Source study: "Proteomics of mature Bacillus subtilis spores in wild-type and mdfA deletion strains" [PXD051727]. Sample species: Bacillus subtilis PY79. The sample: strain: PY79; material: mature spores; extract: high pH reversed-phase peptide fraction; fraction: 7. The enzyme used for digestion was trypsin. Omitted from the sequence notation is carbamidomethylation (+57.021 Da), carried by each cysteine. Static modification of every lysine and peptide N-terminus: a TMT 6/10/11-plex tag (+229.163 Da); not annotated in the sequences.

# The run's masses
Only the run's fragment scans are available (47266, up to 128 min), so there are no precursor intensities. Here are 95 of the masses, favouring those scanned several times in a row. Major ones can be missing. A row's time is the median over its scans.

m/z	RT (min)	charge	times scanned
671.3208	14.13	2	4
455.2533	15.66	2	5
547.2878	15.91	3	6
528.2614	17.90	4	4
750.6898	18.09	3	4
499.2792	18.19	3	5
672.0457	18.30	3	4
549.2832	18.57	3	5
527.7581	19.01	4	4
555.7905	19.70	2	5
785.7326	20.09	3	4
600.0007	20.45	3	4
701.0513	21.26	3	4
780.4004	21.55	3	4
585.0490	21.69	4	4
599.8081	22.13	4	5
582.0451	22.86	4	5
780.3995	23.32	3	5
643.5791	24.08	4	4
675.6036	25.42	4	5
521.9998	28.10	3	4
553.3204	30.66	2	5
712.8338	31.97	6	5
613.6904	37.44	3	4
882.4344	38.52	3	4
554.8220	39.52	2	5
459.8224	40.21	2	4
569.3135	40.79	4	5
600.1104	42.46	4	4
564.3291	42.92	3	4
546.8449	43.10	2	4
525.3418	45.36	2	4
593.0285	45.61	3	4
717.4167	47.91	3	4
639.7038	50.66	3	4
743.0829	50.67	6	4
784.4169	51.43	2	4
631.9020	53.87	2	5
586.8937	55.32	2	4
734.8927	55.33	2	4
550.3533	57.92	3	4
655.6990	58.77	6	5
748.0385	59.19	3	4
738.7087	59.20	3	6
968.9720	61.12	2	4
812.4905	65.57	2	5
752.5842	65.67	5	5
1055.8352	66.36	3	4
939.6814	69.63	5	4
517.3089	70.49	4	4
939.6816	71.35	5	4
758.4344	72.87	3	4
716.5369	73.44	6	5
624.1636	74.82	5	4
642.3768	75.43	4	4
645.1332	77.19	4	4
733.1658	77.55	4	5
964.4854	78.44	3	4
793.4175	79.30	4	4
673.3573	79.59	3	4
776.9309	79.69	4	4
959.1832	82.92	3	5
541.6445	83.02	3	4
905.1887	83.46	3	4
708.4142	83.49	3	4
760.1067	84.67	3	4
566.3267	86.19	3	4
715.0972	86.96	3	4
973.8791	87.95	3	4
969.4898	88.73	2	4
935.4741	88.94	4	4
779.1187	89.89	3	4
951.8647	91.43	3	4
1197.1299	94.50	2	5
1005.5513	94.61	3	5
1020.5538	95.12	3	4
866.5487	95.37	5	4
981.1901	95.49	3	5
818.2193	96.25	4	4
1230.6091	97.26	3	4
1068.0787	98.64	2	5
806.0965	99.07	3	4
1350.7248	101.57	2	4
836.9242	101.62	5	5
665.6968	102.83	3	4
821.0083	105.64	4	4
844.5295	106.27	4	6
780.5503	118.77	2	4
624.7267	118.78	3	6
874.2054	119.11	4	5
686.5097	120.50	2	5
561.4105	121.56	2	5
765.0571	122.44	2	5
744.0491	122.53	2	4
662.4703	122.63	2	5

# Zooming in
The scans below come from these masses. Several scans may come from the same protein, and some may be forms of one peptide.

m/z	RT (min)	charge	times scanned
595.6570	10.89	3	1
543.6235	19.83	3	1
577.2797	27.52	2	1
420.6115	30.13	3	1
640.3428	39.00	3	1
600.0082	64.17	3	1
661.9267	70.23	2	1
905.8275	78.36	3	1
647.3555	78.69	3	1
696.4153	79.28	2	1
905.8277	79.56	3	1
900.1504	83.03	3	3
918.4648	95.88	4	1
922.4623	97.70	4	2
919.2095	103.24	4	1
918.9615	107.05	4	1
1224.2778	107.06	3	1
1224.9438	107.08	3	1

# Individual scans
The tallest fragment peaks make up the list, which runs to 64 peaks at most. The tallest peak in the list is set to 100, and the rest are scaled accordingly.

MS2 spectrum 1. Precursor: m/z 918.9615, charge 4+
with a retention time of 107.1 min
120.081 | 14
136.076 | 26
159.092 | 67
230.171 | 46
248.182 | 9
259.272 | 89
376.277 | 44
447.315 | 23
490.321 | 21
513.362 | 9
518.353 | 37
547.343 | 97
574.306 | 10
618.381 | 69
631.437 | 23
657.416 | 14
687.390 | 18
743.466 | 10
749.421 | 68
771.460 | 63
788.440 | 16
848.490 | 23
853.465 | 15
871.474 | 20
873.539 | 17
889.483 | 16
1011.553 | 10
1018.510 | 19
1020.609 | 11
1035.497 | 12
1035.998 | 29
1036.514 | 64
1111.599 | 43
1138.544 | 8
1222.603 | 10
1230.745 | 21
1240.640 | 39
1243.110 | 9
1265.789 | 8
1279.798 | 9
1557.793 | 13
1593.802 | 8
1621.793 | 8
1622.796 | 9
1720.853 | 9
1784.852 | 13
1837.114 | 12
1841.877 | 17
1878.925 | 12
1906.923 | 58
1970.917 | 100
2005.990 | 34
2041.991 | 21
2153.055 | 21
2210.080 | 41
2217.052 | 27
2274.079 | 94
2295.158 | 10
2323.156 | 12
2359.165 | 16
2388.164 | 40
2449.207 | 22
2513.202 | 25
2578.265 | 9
Proposed sequence: GILSGNPQDEPM[Oxidation]HYGEVFGLWSYVMAGNK as its M+2 isotope
Certainty: 90%
Also possible: nothing close
Source protein: Uncharacterized protein YvdQ (yvdQ, O06998)
Fragment matches:
120.081  F immonium
136.076  Y immonium
159.092  W immonium
230.171  cleaved tag
376.277  y1
490.321  y2
513.362  b3
547.343  y3
618.381  y4
657.416  b5
743.466  a6
749.421  y5
771.460  b6
848.490  y6
1011.553  y7
1035.497  b17 2+
1035.998  b17 2+ iso1
1111.599  b9
1240.640  b10
1557.793  b13-CH4SO
1593.802  a13
1621.793  b13
1622.796  b13 iso1
1720.853  b14-CH4SO
1784.852  b14
1841.877  b15
1906.923  b16-CH4SO
1970.917  b16
2005.990  b17-CH4SO
2153.055  b18-CH4SO
2210.080  b19-CH4SO
2217.052  b18
2274.079  b19
2323.156  b20-CH4SO

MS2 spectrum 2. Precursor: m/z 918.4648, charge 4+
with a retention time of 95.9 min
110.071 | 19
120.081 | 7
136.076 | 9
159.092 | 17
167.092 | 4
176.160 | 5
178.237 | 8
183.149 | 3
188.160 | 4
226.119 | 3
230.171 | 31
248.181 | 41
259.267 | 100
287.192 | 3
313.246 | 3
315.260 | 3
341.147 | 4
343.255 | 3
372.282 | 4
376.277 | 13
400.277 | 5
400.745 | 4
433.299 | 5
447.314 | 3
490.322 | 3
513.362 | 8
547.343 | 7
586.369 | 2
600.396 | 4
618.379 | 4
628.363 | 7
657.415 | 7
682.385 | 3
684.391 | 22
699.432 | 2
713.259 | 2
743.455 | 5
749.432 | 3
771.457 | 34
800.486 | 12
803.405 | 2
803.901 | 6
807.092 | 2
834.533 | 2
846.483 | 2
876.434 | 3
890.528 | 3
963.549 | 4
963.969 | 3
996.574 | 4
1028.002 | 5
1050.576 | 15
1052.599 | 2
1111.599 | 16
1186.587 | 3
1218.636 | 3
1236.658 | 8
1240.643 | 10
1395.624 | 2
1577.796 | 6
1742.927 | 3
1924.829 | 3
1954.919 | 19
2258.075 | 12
Proposed sequence: GILSGNPQDEPMHYGEVFGLWSYVM[Oxidation]AGNK
Certainty: 85%
Also possible: nothing close
Source protein: Uncharacterized protein YvdQ (yvdQ, O06998)
Fragment matches:
110.071  H immonium
120.081  F immonium
136.076  Y immonium
159.092  W immonium
230.171  cleaved tag
287.192  b1
341.147  internal PQD
372.282  a2
376.277  y1
400.277  b2
490.322  y2
513.362  b3
547.343  y3
600.396  b4
618.379  y4
657.415  b5
771.457  b6
800.486  y6-CH4SO
803.405  b13 2+
963.549  y7-CH4SO
996.574  b8
1050.576  y8-CH4SO
1111.599  b9
1236.658  y9-CH4SO
1240.643  b10
1954.919  b16
2258.075  b19

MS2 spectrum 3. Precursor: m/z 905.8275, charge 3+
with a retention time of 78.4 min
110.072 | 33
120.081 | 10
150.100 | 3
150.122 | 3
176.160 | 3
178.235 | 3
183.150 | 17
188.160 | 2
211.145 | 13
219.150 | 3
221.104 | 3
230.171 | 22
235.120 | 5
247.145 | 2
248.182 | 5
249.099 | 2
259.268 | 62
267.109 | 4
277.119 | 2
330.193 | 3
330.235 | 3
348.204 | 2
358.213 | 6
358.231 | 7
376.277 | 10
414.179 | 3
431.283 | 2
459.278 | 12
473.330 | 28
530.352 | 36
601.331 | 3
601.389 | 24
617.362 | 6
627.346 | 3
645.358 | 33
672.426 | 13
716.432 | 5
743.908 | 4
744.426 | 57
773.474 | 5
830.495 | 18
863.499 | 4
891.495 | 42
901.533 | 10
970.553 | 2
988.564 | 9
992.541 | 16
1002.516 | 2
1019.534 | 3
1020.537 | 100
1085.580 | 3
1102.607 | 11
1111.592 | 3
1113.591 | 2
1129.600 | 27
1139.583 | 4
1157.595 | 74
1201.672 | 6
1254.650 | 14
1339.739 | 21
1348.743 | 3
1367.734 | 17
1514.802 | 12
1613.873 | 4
Proposed sequence: QTWVFEHPIFVNSAGTAAGPK
Certainty: 99%
Also possible: nothing close
Source protein: Stage V sporulation protein AD (spoVAD, P40869)
Fragment matches:
110.072  H immonium
120.081  F immonium
183.150  internal PI-CO
211.145  internal PI
219.150  internal VF-CO
230.171  cleaved tag
235.120  internal HP
247.145  internal VF
249.099  internal EH-H2O
267.109  internal EH
277.119  internal FE
330.235  a1
348.204  internal HPI
358.213  internal PIF
358.231  b1
376.277  y1
414.179  internal FEH
431.283  a2
459.278  b2
473.330  y2
530.352  y3
601.389  y4
617.362  a3
627.346  b3-H2O
645.358  b3
672.426  y5
716.432  a4
744.426  b4
773.474  y6
830.495  y7
863.499  a5
891.495  b5
901.533  y8
970.553  y9-H2O
988.564  y9
992.541  a6
1020.537  b6
1085.580  y10-NH3
1102.607  y10
1129.600  a7
1139.583  b7-H2O
1157.595  b7
1201.672  y11
1254.650  b8
1339.739  a9
1348.743  y12
1367.734  b9
1514.802  b10
1613.873  b11

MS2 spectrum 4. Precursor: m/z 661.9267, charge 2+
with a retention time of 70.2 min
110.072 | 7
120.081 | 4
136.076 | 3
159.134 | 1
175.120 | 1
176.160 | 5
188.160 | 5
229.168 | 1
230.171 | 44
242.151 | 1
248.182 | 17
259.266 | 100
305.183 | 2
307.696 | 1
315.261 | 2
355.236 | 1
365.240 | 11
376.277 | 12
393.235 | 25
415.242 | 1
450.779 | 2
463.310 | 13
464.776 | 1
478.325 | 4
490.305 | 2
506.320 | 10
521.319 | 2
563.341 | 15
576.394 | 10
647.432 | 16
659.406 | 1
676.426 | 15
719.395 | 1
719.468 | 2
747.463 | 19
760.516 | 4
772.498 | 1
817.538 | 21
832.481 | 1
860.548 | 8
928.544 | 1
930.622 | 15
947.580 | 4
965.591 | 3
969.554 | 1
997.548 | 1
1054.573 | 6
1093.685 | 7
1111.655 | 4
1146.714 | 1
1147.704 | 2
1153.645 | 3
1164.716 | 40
Proposed sequence: YIGLALSK
Certainty: 99%
Also possible: nothing close
Source protein: Nucleoside permease NupC (nupC, P39141)
Fragment matches:
136.076  Y immonium
230.171  cleaved tag
242.151  internal GLA
355.236  internal IGLA
365.240  a1
376.277  y1
393.235  b1
463.310  y2
478.325  a2
506.320  b2
563.341  b3
576.394  y3
647.432  y4
676.426  b4
719.468  a5
747.463  b5
760.516  y5
817.538  y6
860.548  b6
930.622  y7
947.580  b7

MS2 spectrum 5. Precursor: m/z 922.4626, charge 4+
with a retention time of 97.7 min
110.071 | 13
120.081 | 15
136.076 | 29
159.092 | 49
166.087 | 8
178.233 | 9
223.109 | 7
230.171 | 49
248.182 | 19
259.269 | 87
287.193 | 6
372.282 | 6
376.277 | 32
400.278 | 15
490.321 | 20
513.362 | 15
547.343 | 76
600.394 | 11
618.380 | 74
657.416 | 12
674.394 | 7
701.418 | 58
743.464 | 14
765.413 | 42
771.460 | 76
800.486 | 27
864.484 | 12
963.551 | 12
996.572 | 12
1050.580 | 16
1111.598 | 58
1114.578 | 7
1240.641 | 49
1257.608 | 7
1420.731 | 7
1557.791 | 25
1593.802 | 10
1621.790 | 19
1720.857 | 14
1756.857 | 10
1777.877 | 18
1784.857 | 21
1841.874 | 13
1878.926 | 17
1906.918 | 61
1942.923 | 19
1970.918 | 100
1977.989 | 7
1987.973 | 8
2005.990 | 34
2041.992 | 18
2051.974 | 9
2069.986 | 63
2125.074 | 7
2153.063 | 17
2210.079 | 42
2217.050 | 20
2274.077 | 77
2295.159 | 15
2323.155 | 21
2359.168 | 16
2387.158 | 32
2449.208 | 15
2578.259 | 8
Compared with scan 2, the neutral mass is about 15.99 Da heavier. Shared peaks include that scan's b6, b8, b9, b10, y1, y2, y3 and y4. Shifted by that mass: scan 2's b16 to 1970.918, b19 to 2274.077.
Proposed sequence: GILSGNPQDEPM[Oxidation]HYGEVFGLWSYVM[Oxidation]AGNK
Certainty: 90%
Also possible: nothing close
Source protein: Uncharacterized protein YvdQ (yvdQ, O06998)
Fragment matches:
110.071  H immonium
120.081  F immonium
136.076  Y immonium
159.092  W immonium
230.171  cleaved tag
287.193  b1
372.282  a2
376.277  y1
400.278  b2
490.321  y2
513.362  b3
547.343  y3
600.394  b4
618.380  y4
657.416  b5
701.418  y5-CH4SO
743.464  a6
765.413  y5
771.460  b6
800.486  y6-CH4SO
864.484  y6
963.551  y7-CH4SO
996.572  b8
1050.580  y8-CH4SO
1111.598  b9
1114.578  y8
1240.641  b10
1420.731  b12-CH4SO
1557.791  b13-CH4SO
1593.802  a13
1621.790  b13
1720.857  b14-CH4SO
1756.857  a14
1777.877  b15-CH4SO
1784.857  b14
1841.874  b15
1906.918  b16-CH4SO
1942.923  a16
1970.918  b16
2005.990  b17-CH4SO
2041.992  a17
2051.974  b17-H2O
2069.986  b17
2153.063  b18-CH4SO
2210.079  b19-CH4SO
2217.050  b18
2274.077  b19
2323.155  b20-CH4SO
2359.168  a20
2387.158  b20

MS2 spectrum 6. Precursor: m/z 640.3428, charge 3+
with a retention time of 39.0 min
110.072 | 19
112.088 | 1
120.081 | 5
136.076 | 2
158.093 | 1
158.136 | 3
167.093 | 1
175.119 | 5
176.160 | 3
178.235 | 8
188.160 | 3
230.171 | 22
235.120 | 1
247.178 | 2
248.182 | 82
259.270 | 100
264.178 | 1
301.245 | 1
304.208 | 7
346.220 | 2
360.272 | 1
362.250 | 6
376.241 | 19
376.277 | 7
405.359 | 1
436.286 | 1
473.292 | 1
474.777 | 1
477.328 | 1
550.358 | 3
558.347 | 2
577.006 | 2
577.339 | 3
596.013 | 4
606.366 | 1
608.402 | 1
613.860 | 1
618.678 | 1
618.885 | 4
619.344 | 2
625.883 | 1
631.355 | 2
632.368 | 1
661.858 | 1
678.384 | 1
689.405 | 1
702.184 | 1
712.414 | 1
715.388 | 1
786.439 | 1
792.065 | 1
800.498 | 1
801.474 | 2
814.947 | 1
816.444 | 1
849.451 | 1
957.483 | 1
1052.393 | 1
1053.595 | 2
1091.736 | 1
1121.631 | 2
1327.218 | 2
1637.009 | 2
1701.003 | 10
Proposed sequence: no reliable match

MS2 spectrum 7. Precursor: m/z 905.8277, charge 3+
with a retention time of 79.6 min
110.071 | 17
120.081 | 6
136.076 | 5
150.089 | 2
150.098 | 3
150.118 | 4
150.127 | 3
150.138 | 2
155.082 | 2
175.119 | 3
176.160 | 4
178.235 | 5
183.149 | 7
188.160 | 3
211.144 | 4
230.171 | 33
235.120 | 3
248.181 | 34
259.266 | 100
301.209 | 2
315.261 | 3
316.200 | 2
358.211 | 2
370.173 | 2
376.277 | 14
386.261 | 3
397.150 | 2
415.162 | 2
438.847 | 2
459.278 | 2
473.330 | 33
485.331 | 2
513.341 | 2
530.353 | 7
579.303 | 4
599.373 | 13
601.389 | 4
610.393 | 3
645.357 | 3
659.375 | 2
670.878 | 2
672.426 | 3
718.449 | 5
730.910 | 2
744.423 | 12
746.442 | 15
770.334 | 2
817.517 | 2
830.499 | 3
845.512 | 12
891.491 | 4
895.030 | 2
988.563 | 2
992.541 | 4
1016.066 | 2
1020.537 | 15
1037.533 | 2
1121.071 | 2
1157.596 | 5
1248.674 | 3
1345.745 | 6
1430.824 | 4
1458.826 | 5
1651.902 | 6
Same precursor as scan 3. Recurring here: that scan's b7, y1, y2, y3, y4, y5, y7 and y9.
Proposed sequence: QTWVFEHPIFVNSAGTAAGPK
Certainty: 99%
Also possible: nothing close
Source protein: Stage V sporulation protein AD (spoVAD, P40869)
Fragment matches:
110.071  H immonium
120.081  F immonium
230.171  cleaved tag
358.211  internal PIF
376.277  y1
459.278  b2
473.330  y2
530.353  y3
579.303  b7 2+
601.389  y4
645.357  b3
672.426  y5
744.423  b4
830.499  y7
891.491  b5
988.563  y9
992.541  a6
1020.537  b6
1157.596  b7

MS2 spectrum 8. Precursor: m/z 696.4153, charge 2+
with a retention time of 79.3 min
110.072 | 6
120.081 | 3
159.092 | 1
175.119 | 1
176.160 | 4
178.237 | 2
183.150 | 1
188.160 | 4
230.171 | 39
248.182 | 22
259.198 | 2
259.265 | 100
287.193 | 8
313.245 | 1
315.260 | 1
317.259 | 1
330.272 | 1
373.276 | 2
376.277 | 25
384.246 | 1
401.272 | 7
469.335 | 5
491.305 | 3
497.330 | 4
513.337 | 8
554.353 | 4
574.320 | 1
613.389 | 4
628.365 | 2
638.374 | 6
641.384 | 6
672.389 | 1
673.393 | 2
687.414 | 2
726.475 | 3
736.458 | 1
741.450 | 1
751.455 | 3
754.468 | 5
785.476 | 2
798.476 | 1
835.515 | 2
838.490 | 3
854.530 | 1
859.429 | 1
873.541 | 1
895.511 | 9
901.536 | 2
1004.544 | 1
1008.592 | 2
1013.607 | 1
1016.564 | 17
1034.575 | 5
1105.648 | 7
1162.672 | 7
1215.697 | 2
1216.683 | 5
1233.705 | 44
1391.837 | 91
Proposed sequence: GPLGSLFDK
Certainty: 99%
Also possible: nothing close
Source protein: Stage V sporulation protein AD (spoVAD, P40869)
Fragment matches:
120.081  F immonium
230.171  cleaved tag
259.198  a1
287.193  b1
376.277  y1
384.246  b2
469.335  a3
491.305  y2
497.330  b3
554.353  b4
613.389  a5
638.374  y3
641.384  b5
687.414  p-H2O 2+
726.475  a6
736.458  b6-H2O
751.455  y4
754.468  b6
838.490  y5
873.541  a7
895.511  y6
901.536  b7
1008.592  y7
1016.564  b8
1105.648  y8
1391.837  p

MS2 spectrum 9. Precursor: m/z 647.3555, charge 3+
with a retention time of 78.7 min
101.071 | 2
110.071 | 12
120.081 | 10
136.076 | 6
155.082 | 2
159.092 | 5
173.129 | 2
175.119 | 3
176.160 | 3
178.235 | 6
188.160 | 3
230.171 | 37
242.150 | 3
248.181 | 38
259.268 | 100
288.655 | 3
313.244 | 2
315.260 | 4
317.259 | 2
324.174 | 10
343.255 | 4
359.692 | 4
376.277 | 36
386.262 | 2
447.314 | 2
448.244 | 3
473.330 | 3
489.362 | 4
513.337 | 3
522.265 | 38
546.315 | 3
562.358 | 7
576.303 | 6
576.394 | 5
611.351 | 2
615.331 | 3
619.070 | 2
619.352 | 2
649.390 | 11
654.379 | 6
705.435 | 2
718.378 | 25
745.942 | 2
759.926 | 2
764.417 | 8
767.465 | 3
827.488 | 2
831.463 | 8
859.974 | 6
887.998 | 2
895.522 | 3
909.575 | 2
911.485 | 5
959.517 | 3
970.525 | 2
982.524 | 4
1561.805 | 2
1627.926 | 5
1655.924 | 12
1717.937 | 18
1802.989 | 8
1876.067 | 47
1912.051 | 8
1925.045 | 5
Proposed sequence: unidentified

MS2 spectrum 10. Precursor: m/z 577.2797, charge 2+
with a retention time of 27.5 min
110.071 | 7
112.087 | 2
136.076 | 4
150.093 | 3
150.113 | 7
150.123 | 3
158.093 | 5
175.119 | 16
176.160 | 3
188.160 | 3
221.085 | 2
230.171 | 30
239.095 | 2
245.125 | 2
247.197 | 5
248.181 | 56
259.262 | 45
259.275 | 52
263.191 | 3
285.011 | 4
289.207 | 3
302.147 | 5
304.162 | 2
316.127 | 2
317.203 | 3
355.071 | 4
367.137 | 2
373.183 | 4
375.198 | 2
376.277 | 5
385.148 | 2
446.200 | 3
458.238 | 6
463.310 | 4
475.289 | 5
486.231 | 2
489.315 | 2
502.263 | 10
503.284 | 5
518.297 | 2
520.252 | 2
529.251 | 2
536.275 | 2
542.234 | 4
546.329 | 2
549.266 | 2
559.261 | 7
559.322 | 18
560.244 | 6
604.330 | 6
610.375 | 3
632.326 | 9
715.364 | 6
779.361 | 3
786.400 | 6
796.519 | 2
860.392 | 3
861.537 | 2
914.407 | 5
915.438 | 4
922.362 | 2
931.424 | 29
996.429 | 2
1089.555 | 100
Proposed sequence: SWEM[Oxidation]AER
Certainty: 90%
Also possible: nothing close
Source protein: Stage V sporulation protein AD (spoVAD, P40869)
Fragment matches:
112.087  R-NH3 immonium
158.093  y1-NH3
175.119  y1
230.171  cleaved tag
289.207  a1
304.162  y2
317.203  b1
375.198  y3
458.238  y4-CH4SO
475.289  a2
503.284  b2
604.330  a3
632.326  b3
715.364  b4-CH4SO
779.361  b4
786.400  b5-CH4SO
915.438  b6-CH4SO

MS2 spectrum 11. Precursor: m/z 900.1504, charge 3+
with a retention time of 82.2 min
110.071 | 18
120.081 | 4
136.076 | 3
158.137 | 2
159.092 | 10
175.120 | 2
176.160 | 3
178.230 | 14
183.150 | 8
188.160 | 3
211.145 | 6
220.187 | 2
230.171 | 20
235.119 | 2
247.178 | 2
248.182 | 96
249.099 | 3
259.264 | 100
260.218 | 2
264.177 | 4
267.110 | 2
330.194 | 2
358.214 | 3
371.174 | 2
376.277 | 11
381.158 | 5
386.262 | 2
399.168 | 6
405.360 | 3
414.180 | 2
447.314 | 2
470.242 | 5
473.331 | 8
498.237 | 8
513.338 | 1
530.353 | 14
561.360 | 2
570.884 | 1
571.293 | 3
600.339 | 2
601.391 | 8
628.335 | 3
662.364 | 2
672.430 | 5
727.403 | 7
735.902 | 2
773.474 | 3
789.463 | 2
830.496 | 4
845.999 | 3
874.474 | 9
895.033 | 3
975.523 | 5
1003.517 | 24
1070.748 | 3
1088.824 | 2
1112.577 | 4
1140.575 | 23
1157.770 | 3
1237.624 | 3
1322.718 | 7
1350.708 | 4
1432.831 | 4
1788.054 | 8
Relative to scan 3, the neutral mass is about 17.03 Da lighter. The peaks in common include that scan's y1, y2, y3, y4, y5, y6 and y7. Moved by the same mass: that scan's b3 to 628.335, b4 to 727.403, b5 to 874.474, b6 to 1003.517, b7 to 1140.575.
Proposed sequence: Q[Ammonia-loss]TWVFEHPIFVNSAGTAAGPK
Certainty: 70%
Also possible: nothing close
Source protein: Stage V sporulation protein AD (spoVAD, P40869), if the peptide is right
Fragment matches:
110.071  H immonium
120.081  F immonium
159.092  W immonium
230.171  cleaved tag
358.214  internal PIF
376.277  y1
414.180  internal FEH
473.331  y2
530.353  y3
600.339  a3
601.391  y4
628.335  b3
672.430  y5
727.403  b4
773.474  y6
830.496  y7
874.474  b5
975.523  a6
1003.517  b6
1112.577  a7
1140.575  b7
1237.624  b8
1322.718  a9
1350.708  b9

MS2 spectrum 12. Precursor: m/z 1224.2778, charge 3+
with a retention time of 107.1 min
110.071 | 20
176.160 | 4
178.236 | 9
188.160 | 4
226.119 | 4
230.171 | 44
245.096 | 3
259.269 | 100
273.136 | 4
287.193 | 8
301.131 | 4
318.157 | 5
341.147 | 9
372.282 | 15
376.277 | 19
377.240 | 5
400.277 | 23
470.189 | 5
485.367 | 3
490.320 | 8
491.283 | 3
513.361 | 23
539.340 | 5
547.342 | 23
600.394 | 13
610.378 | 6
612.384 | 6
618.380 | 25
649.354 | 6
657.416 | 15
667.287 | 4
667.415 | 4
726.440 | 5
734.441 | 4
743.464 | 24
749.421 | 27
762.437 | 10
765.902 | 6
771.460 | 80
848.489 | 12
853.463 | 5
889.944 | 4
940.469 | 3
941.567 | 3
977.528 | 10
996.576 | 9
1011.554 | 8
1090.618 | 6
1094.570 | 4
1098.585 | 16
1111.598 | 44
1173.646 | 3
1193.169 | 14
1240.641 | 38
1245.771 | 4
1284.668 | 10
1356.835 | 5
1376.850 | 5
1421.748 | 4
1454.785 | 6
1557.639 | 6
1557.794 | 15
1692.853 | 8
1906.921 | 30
Same neutral mass as scan 2, in a different charge state, but 11 min later. A modification may sit on another residue here, which would move the fragments between the two sites. Recurring here: that scan's b6, b8, b9, b10, y1, y2, y3 and y4.
Proposed sequence: GILSGNPQDEPM[Oxidation]HYGEVFGLWSYVMAGNK
Certainty: 99%
Also possible: nothing close
Source protein: Uncharacterized protein YvdQ (yvdQ, O06998)
Fragment matches:
110.071  H immonium
226.119  internal PQ
230.171  cleaved tag
245.096  internal PM[Oxidation]
273.136  internal HY-CO
287.193  b1
301.131  internal HY
341.147  internal PQD
372.282  a2
376.277  y1
400.277  b2
470.189  internal PQDE
485.367  a3
490.320  y2
513.361  b3
547.342  y3
600.394  b4
618.380  y4
657.416  b5
743.464  a6
749.421  y5
771.460  b6
848.489  y6
996.576  b8
1011.554  y7
1094.570  b9-NH3
1098.585  y8
1111.598  b9
1240.641  b10
1284.668  y9
1454.785  y11
1557.794  b13-CH4SO
1906.921  b16-CH4SO

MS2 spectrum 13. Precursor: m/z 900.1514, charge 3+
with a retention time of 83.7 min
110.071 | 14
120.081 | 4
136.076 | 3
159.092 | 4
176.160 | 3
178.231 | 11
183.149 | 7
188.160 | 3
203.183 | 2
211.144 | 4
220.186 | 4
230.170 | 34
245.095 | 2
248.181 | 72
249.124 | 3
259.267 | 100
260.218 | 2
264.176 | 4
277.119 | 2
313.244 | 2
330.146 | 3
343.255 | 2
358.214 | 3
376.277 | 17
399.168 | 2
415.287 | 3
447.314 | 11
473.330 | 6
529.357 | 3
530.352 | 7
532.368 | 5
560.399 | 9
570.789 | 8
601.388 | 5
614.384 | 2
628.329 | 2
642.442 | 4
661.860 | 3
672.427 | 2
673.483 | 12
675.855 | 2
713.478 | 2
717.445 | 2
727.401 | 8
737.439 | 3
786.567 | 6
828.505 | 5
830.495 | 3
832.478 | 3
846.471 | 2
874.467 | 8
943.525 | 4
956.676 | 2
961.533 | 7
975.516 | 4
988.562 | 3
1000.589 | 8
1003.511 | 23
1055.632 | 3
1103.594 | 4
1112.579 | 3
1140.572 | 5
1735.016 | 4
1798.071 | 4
Against scan 3, the neutral mass is about 17.03 Da lighter. Recurring here: that scan's y1, y2, y3, y4, y5, y7 and y9. Shifted by that mass: that scan's b3 to 628.329, b4 to 727.401, b5 to 874.467, b6 to 1003.511, b7 to 1140.572.
Proposed sequence: Q[Ammonia-loss]TWVFEHPIFVNSAGTAAGPK
Certainty: 70%
Also possible: nothing close
Source protein: Stage V sporulation protein AD (spoVAD, P40869), if the peptide is right
Fragment matches:
110.071  H immonium
120.081  F immonium
159.092  W immonium
230.170  cleaved tag
358.214  internal PIF
376.277  y1
473.330  y2
530.352  y3
570.789  b7 2+
601.388  y4
628.329  b3
672.427  y5
675.855  b9 2+
727.401  b4
830.495  y7
846.471  a5
874.467  b5
975.516  a6
988.562  y9
1003.511  b6
1112.579  a7
1140.572  b7

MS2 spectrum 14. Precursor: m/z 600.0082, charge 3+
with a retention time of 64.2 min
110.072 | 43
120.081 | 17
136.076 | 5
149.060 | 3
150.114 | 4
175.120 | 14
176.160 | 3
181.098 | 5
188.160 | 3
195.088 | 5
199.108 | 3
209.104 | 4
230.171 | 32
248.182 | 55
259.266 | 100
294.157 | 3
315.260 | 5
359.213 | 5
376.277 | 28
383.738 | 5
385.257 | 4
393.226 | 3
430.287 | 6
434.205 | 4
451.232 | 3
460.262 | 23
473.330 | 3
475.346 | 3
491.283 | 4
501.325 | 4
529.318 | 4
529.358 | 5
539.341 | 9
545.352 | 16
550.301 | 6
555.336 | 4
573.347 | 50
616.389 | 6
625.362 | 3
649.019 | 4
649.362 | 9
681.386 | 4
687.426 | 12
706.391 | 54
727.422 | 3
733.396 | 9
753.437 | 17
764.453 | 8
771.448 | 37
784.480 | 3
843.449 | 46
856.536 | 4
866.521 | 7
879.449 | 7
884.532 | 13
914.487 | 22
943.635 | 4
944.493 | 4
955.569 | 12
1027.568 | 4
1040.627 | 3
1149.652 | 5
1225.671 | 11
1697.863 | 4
Proposed sequence: ETIPTIAHGVVFER
Certainty: 99%
Also possible: nothing close
Source protein: Stage V sporulation protein AD (spoVAD, P40869)
Fragment matches:
110.072  H immonium
120.081  F immonium
175.120  y1
181.098  internal PT-H2O
195.088  internal HG
199.108  internal PT
209.104  internal AH
230.171  cleaved tag
294.157  internal HGV
359.213  b1
393.226  internal HGVV
434.205  y3-NH3
451.232  y3
460.262  b2
545.352  a3
550.301  y4
555.336  b3-H2O
573.347  b3
706.391  y6
753.437  b5-H2O
771.448  b5
843.449  y7
856.536  a6
866.521  b6-H2O
884.532  b6
914.487  y8
955.569  b7
1027.568  y9
1149.652  b9
1225.671  y11

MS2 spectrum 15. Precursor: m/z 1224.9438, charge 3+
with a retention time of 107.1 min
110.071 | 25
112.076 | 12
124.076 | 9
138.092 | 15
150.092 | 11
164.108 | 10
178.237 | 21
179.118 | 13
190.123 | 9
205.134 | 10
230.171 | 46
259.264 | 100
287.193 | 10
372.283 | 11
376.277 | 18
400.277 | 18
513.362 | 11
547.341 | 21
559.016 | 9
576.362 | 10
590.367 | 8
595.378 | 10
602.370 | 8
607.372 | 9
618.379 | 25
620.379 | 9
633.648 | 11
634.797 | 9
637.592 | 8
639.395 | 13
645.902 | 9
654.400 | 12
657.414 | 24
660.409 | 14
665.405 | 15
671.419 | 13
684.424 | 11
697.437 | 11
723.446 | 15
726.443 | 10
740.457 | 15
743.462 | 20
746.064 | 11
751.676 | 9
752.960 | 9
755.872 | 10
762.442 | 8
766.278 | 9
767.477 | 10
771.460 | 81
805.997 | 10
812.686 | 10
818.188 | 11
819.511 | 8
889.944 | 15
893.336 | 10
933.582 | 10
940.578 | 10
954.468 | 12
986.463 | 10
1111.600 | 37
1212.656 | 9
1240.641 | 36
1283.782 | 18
Proposed sequence: GILSGNPQDEPMHYGEVFGLWSYVM[Oxidation]AGNK as its M+2 isotope
Certainty: 60%
Also possible: GILSGNPQDEPM[Oxidation]HYGEVFGLWSYVMAGNK as its M+2 isotope (prob. 20%); GILSGNPQDEPMHYGEVFGLW[Oxidation]SYVMAGNK as its M+2 isotope (prob. 5%)
Source protein: Uncharacterized protein YvdQ (yvdQ, O06998)
Fragment matches (first sequence):
110.071  H immonium
230.171  cleaved tag
287.193  b1
372.283  a2
376.277  y1
400.277  b2
513.362  b3
547.341  y3
618.379  y4
657.414  b5
743.462  a6
771.460  b6
1111.600  b9
1240.641  b10

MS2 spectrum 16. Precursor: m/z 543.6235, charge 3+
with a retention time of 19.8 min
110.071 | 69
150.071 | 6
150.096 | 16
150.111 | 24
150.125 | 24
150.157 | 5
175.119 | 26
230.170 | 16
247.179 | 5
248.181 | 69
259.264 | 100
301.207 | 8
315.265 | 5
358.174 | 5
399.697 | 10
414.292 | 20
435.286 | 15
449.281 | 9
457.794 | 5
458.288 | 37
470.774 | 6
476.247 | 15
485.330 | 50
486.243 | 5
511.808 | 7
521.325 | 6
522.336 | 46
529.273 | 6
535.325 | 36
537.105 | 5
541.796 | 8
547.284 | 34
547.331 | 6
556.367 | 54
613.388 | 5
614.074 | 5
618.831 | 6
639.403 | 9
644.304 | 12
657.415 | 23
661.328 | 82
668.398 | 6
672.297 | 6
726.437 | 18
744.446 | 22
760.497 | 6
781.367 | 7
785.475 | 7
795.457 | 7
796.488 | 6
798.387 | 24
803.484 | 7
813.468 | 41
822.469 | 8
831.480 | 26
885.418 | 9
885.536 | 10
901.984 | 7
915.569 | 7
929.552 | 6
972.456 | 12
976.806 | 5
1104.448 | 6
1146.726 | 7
Proposed sequence: ALAATSSHNATAER
Certainty: 99%
Also possible: nothing close
Source protein: Stage V sporulation protein AD (spoVAD, P40869)
Fragment matches:
110.071  H immonium
175.119  y1
230.170  cleaved tag
301.207  b1
358.174  y3-NH3
399.697  y7 2+
414.292  b2
476.247  y4
485.330  b3
529.273  y5-H2O
541.796  b9 2+
547.284  y5
556.367  b4
618.831  b11-H2O 2+
639.403  b5-H2O
644.304  y6-NH3
657.415  b5
661.328  y6
726.437  b6-H2O
744.446  b6
781.367  y7-NH3
798.387  y7
803.484  a7
813.468  b7-H2O
831.480  b7
885.418  y8
972.456  y9

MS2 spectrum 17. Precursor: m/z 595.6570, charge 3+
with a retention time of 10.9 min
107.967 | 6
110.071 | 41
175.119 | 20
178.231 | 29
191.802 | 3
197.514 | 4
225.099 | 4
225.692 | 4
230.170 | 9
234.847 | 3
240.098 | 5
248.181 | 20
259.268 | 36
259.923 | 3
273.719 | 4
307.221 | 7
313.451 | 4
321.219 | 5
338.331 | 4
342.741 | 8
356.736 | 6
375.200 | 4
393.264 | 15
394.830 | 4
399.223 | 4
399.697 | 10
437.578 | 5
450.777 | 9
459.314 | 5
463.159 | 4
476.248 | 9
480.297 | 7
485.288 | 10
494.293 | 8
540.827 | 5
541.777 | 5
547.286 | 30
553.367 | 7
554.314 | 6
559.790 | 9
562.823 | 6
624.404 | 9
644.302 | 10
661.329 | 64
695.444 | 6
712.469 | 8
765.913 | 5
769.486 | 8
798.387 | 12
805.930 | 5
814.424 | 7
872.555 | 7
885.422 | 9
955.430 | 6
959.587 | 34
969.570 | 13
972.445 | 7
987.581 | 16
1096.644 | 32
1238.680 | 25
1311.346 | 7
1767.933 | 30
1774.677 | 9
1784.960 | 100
Compared with scan 16, the neutral mass is about 156.10 Da heavier. Shared peaks include that scan's y1, y4, y5, y6, y7, y7 2+, y8 and y9. Shifted by that mass: scan 16's b4 to 712.469 (b5 here), b7 to 987.581 (b8 here).
Proposed sequence: RALAATSSHNATAER
Certainty: 99%
Also possible: nothing close
Source protein: Stage V sporulation protein AD (spoVAD, P40869)
Fragment matches:
110.071  H immonium
175.119  y1
225.099  internal SH
230.170  cleaved tag
321.219  b4 2+
356.736  b5 2+
375.200  y3
399.697  y7 2+
450.777  b7 2+
476.248  y4
485.288  b8-H2O 2+
494.293  b8 2+
547.286  y5
553.367  b3-NH3
554.314  b9-NH3 2+
562.823  b9 2+
624.404  b4-NH3
644.302  y6-NH3
661.329  y6
695.444  b5-NH3
712.469  b5
798.387  y7
805.930  b14 2+
885.422  y8
955.430  y9-NH3
959.587  a8
969.570  b8-H2O
972.445  y9
987.581  b8
1238.680  b10
1784.960  p

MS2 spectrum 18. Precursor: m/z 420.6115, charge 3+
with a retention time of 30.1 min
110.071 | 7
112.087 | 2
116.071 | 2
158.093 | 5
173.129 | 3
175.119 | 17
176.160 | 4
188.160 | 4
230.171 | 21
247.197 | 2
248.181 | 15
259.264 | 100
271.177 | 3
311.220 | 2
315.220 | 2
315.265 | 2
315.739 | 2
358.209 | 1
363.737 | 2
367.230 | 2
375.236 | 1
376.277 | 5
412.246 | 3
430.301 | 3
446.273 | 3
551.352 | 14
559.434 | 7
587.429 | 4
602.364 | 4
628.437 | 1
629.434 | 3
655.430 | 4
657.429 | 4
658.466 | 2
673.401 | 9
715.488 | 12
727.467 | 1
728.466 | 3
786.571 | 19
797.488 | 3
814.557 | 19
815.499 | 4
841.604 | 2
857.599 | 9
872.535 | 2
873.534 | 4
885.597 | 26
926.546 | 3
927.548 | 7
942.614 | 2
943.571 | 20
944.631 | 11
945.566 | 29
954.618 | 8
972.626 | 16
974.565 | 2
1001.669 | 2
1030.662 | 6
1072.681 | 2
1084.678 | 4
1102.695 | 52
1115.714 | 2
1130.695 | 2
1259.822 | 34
Proposed sequence: KAGVASLR
Certainty: 99%
Also possible: nothing close
Source protein: ATP synthase subunit delta (atpH, P37811)
Fragment matches:
112.087  R-NH3 immonium
158.093  y1-NH3
175.119  y1
230.171  cleaved tag
271.177  y2-NH3
358.209  y3-NH3
375.236  y3
446.273  y4
559.434  a1
587.429  b1
602.364  y6
658.466  b2
673.401  y7
715.488  b3
814.557  b4
857.599  a5
885.597  b5
944.631  a6
954.618  b6-H2O
972.626  b6
1259.822  p

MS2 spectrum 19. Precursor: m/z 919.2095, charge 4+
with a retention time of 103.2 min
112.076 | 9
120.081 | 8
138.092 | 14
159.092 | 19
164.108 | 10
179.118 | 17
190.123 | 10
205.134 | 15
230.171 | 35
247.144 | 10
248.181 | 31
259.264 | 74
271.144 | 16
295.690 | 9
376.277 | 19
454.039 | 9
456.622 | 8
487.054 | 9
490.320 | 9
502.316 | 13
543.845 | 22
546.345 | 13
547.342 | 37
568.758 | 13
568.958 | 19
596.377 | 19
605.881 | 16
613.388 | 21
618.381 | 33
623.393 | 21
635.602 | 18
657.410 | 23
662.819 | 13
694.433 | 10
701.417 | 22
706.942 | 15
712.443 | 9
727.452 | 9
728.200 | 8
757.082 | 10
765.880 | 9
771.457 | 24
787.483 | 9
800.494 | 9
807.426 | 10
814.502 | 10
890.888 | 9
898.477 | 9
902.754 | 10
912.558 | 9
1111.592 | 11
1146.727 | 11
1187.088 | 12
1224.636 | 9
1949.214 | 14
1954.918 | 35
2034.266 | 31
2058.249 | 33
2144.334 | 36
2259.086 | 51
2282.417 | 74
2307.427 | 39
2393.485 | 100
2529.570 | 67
Proposed sequence: GILSGNPQDEPMHYGEVFGLWSYVM[Oxidation]AGNK as its M+3 isotope
Certainty: 75%
Also possible: GILSGNPQDEPM[Oxidation]HYGEVFGLWSYVMAGNK as its M+3 isotope (prob. 5%)
Source protein: Uncharacterized protein YvdQ (yvdQ, O06998)
Fragment matches (first sequence):
120.081  F immonium
159.092  W immonium
230.171  cleaved tag
376.277  y1
490.320  y2
547.342  y3
618.381  y4
657.410  b5
701.417  y5-CH4SO
771.457  b6
1111.592  b9
1954.918  b16

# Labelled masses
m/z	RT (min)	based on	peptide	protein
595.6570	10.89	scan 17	RALAATSSHNATAER	spoVAD
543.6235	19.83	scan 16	ALAATSSHNATAER	spoVAD
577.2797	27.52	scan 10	SWEM[Oxidation]AER	spoVAD
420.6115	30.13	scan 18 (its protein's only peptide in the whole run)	KAGVASLR	atpH (rests on one peptide)
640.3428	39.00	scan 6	no label	-
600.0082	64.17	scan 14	ETIPTIAHGVVFER	spoVAD
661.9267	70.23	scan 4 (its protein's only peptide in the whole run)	YIGLALSK	nupC (rests on one peptide)
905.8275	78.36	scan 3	QTWVFEHPIFVNSAGTAAGPK	spoVAD
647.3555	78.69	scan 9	no label	-
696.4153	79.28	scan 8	GPLGSLFDK	spoVAD
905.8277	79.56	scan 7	QTWVFEHPIFVNSAGTAAGPK	spoVAD
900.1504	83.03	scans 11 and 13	Q[Ammonia-loss]TWVFEHPIFVNSAGTAAGPK (uncertain)	spoVAD, if the peptide is right
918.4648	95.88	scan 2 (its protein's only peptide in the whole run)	GILSGNPQDEPMHYGEVFGLWSYVM[Oxidation]AGNK	yvdQ (rests on one peptide)
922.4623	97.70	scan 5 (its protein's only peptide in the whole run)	GILSGNPQDEPM[Oxidation]HYGEVFGLWSYVM[Oxidation]AGNK	yvdQ (rests on one peptide)
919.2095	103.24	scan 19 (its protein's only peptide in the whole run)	GILSGNPQDEPMHYGEVFGLWSYVM[Oxidation]AGNK as its M+3 isotope (site uncertain)	yvdQ (rests on one peptide)
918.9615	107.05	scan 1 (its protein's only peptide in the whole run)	GILSGNPQDEPM[Oxidation]HYGEVFGLWSYVMAGNK as its M+2 isotope	yvdQ (rests on one peptide)
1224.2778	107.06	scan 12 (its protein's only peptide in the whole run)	GILSGNPQDEPM[Oxidation]HYGEVFGLWSYVMAGNK	yvdQ (rests on one peptide)
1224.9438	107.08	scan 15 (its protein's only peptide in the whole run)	GILSGNPQDEPMHYGEVFGLWSYVM[Oxidation]AGNK as its M+2 isotope (site uncertain)	yvdQ (rests on one peptide)

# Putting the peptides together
- Scans 3, 7, 8, 10, 14, 16 and 17: 6 peptides of Stage V sporulation protein AD (spoVAD, P40869). These scans cover residues 7-27, 31-39, 50-56, 131-145 and 320-333 of its 338 residues. Scans 11 and 13 may belong here too.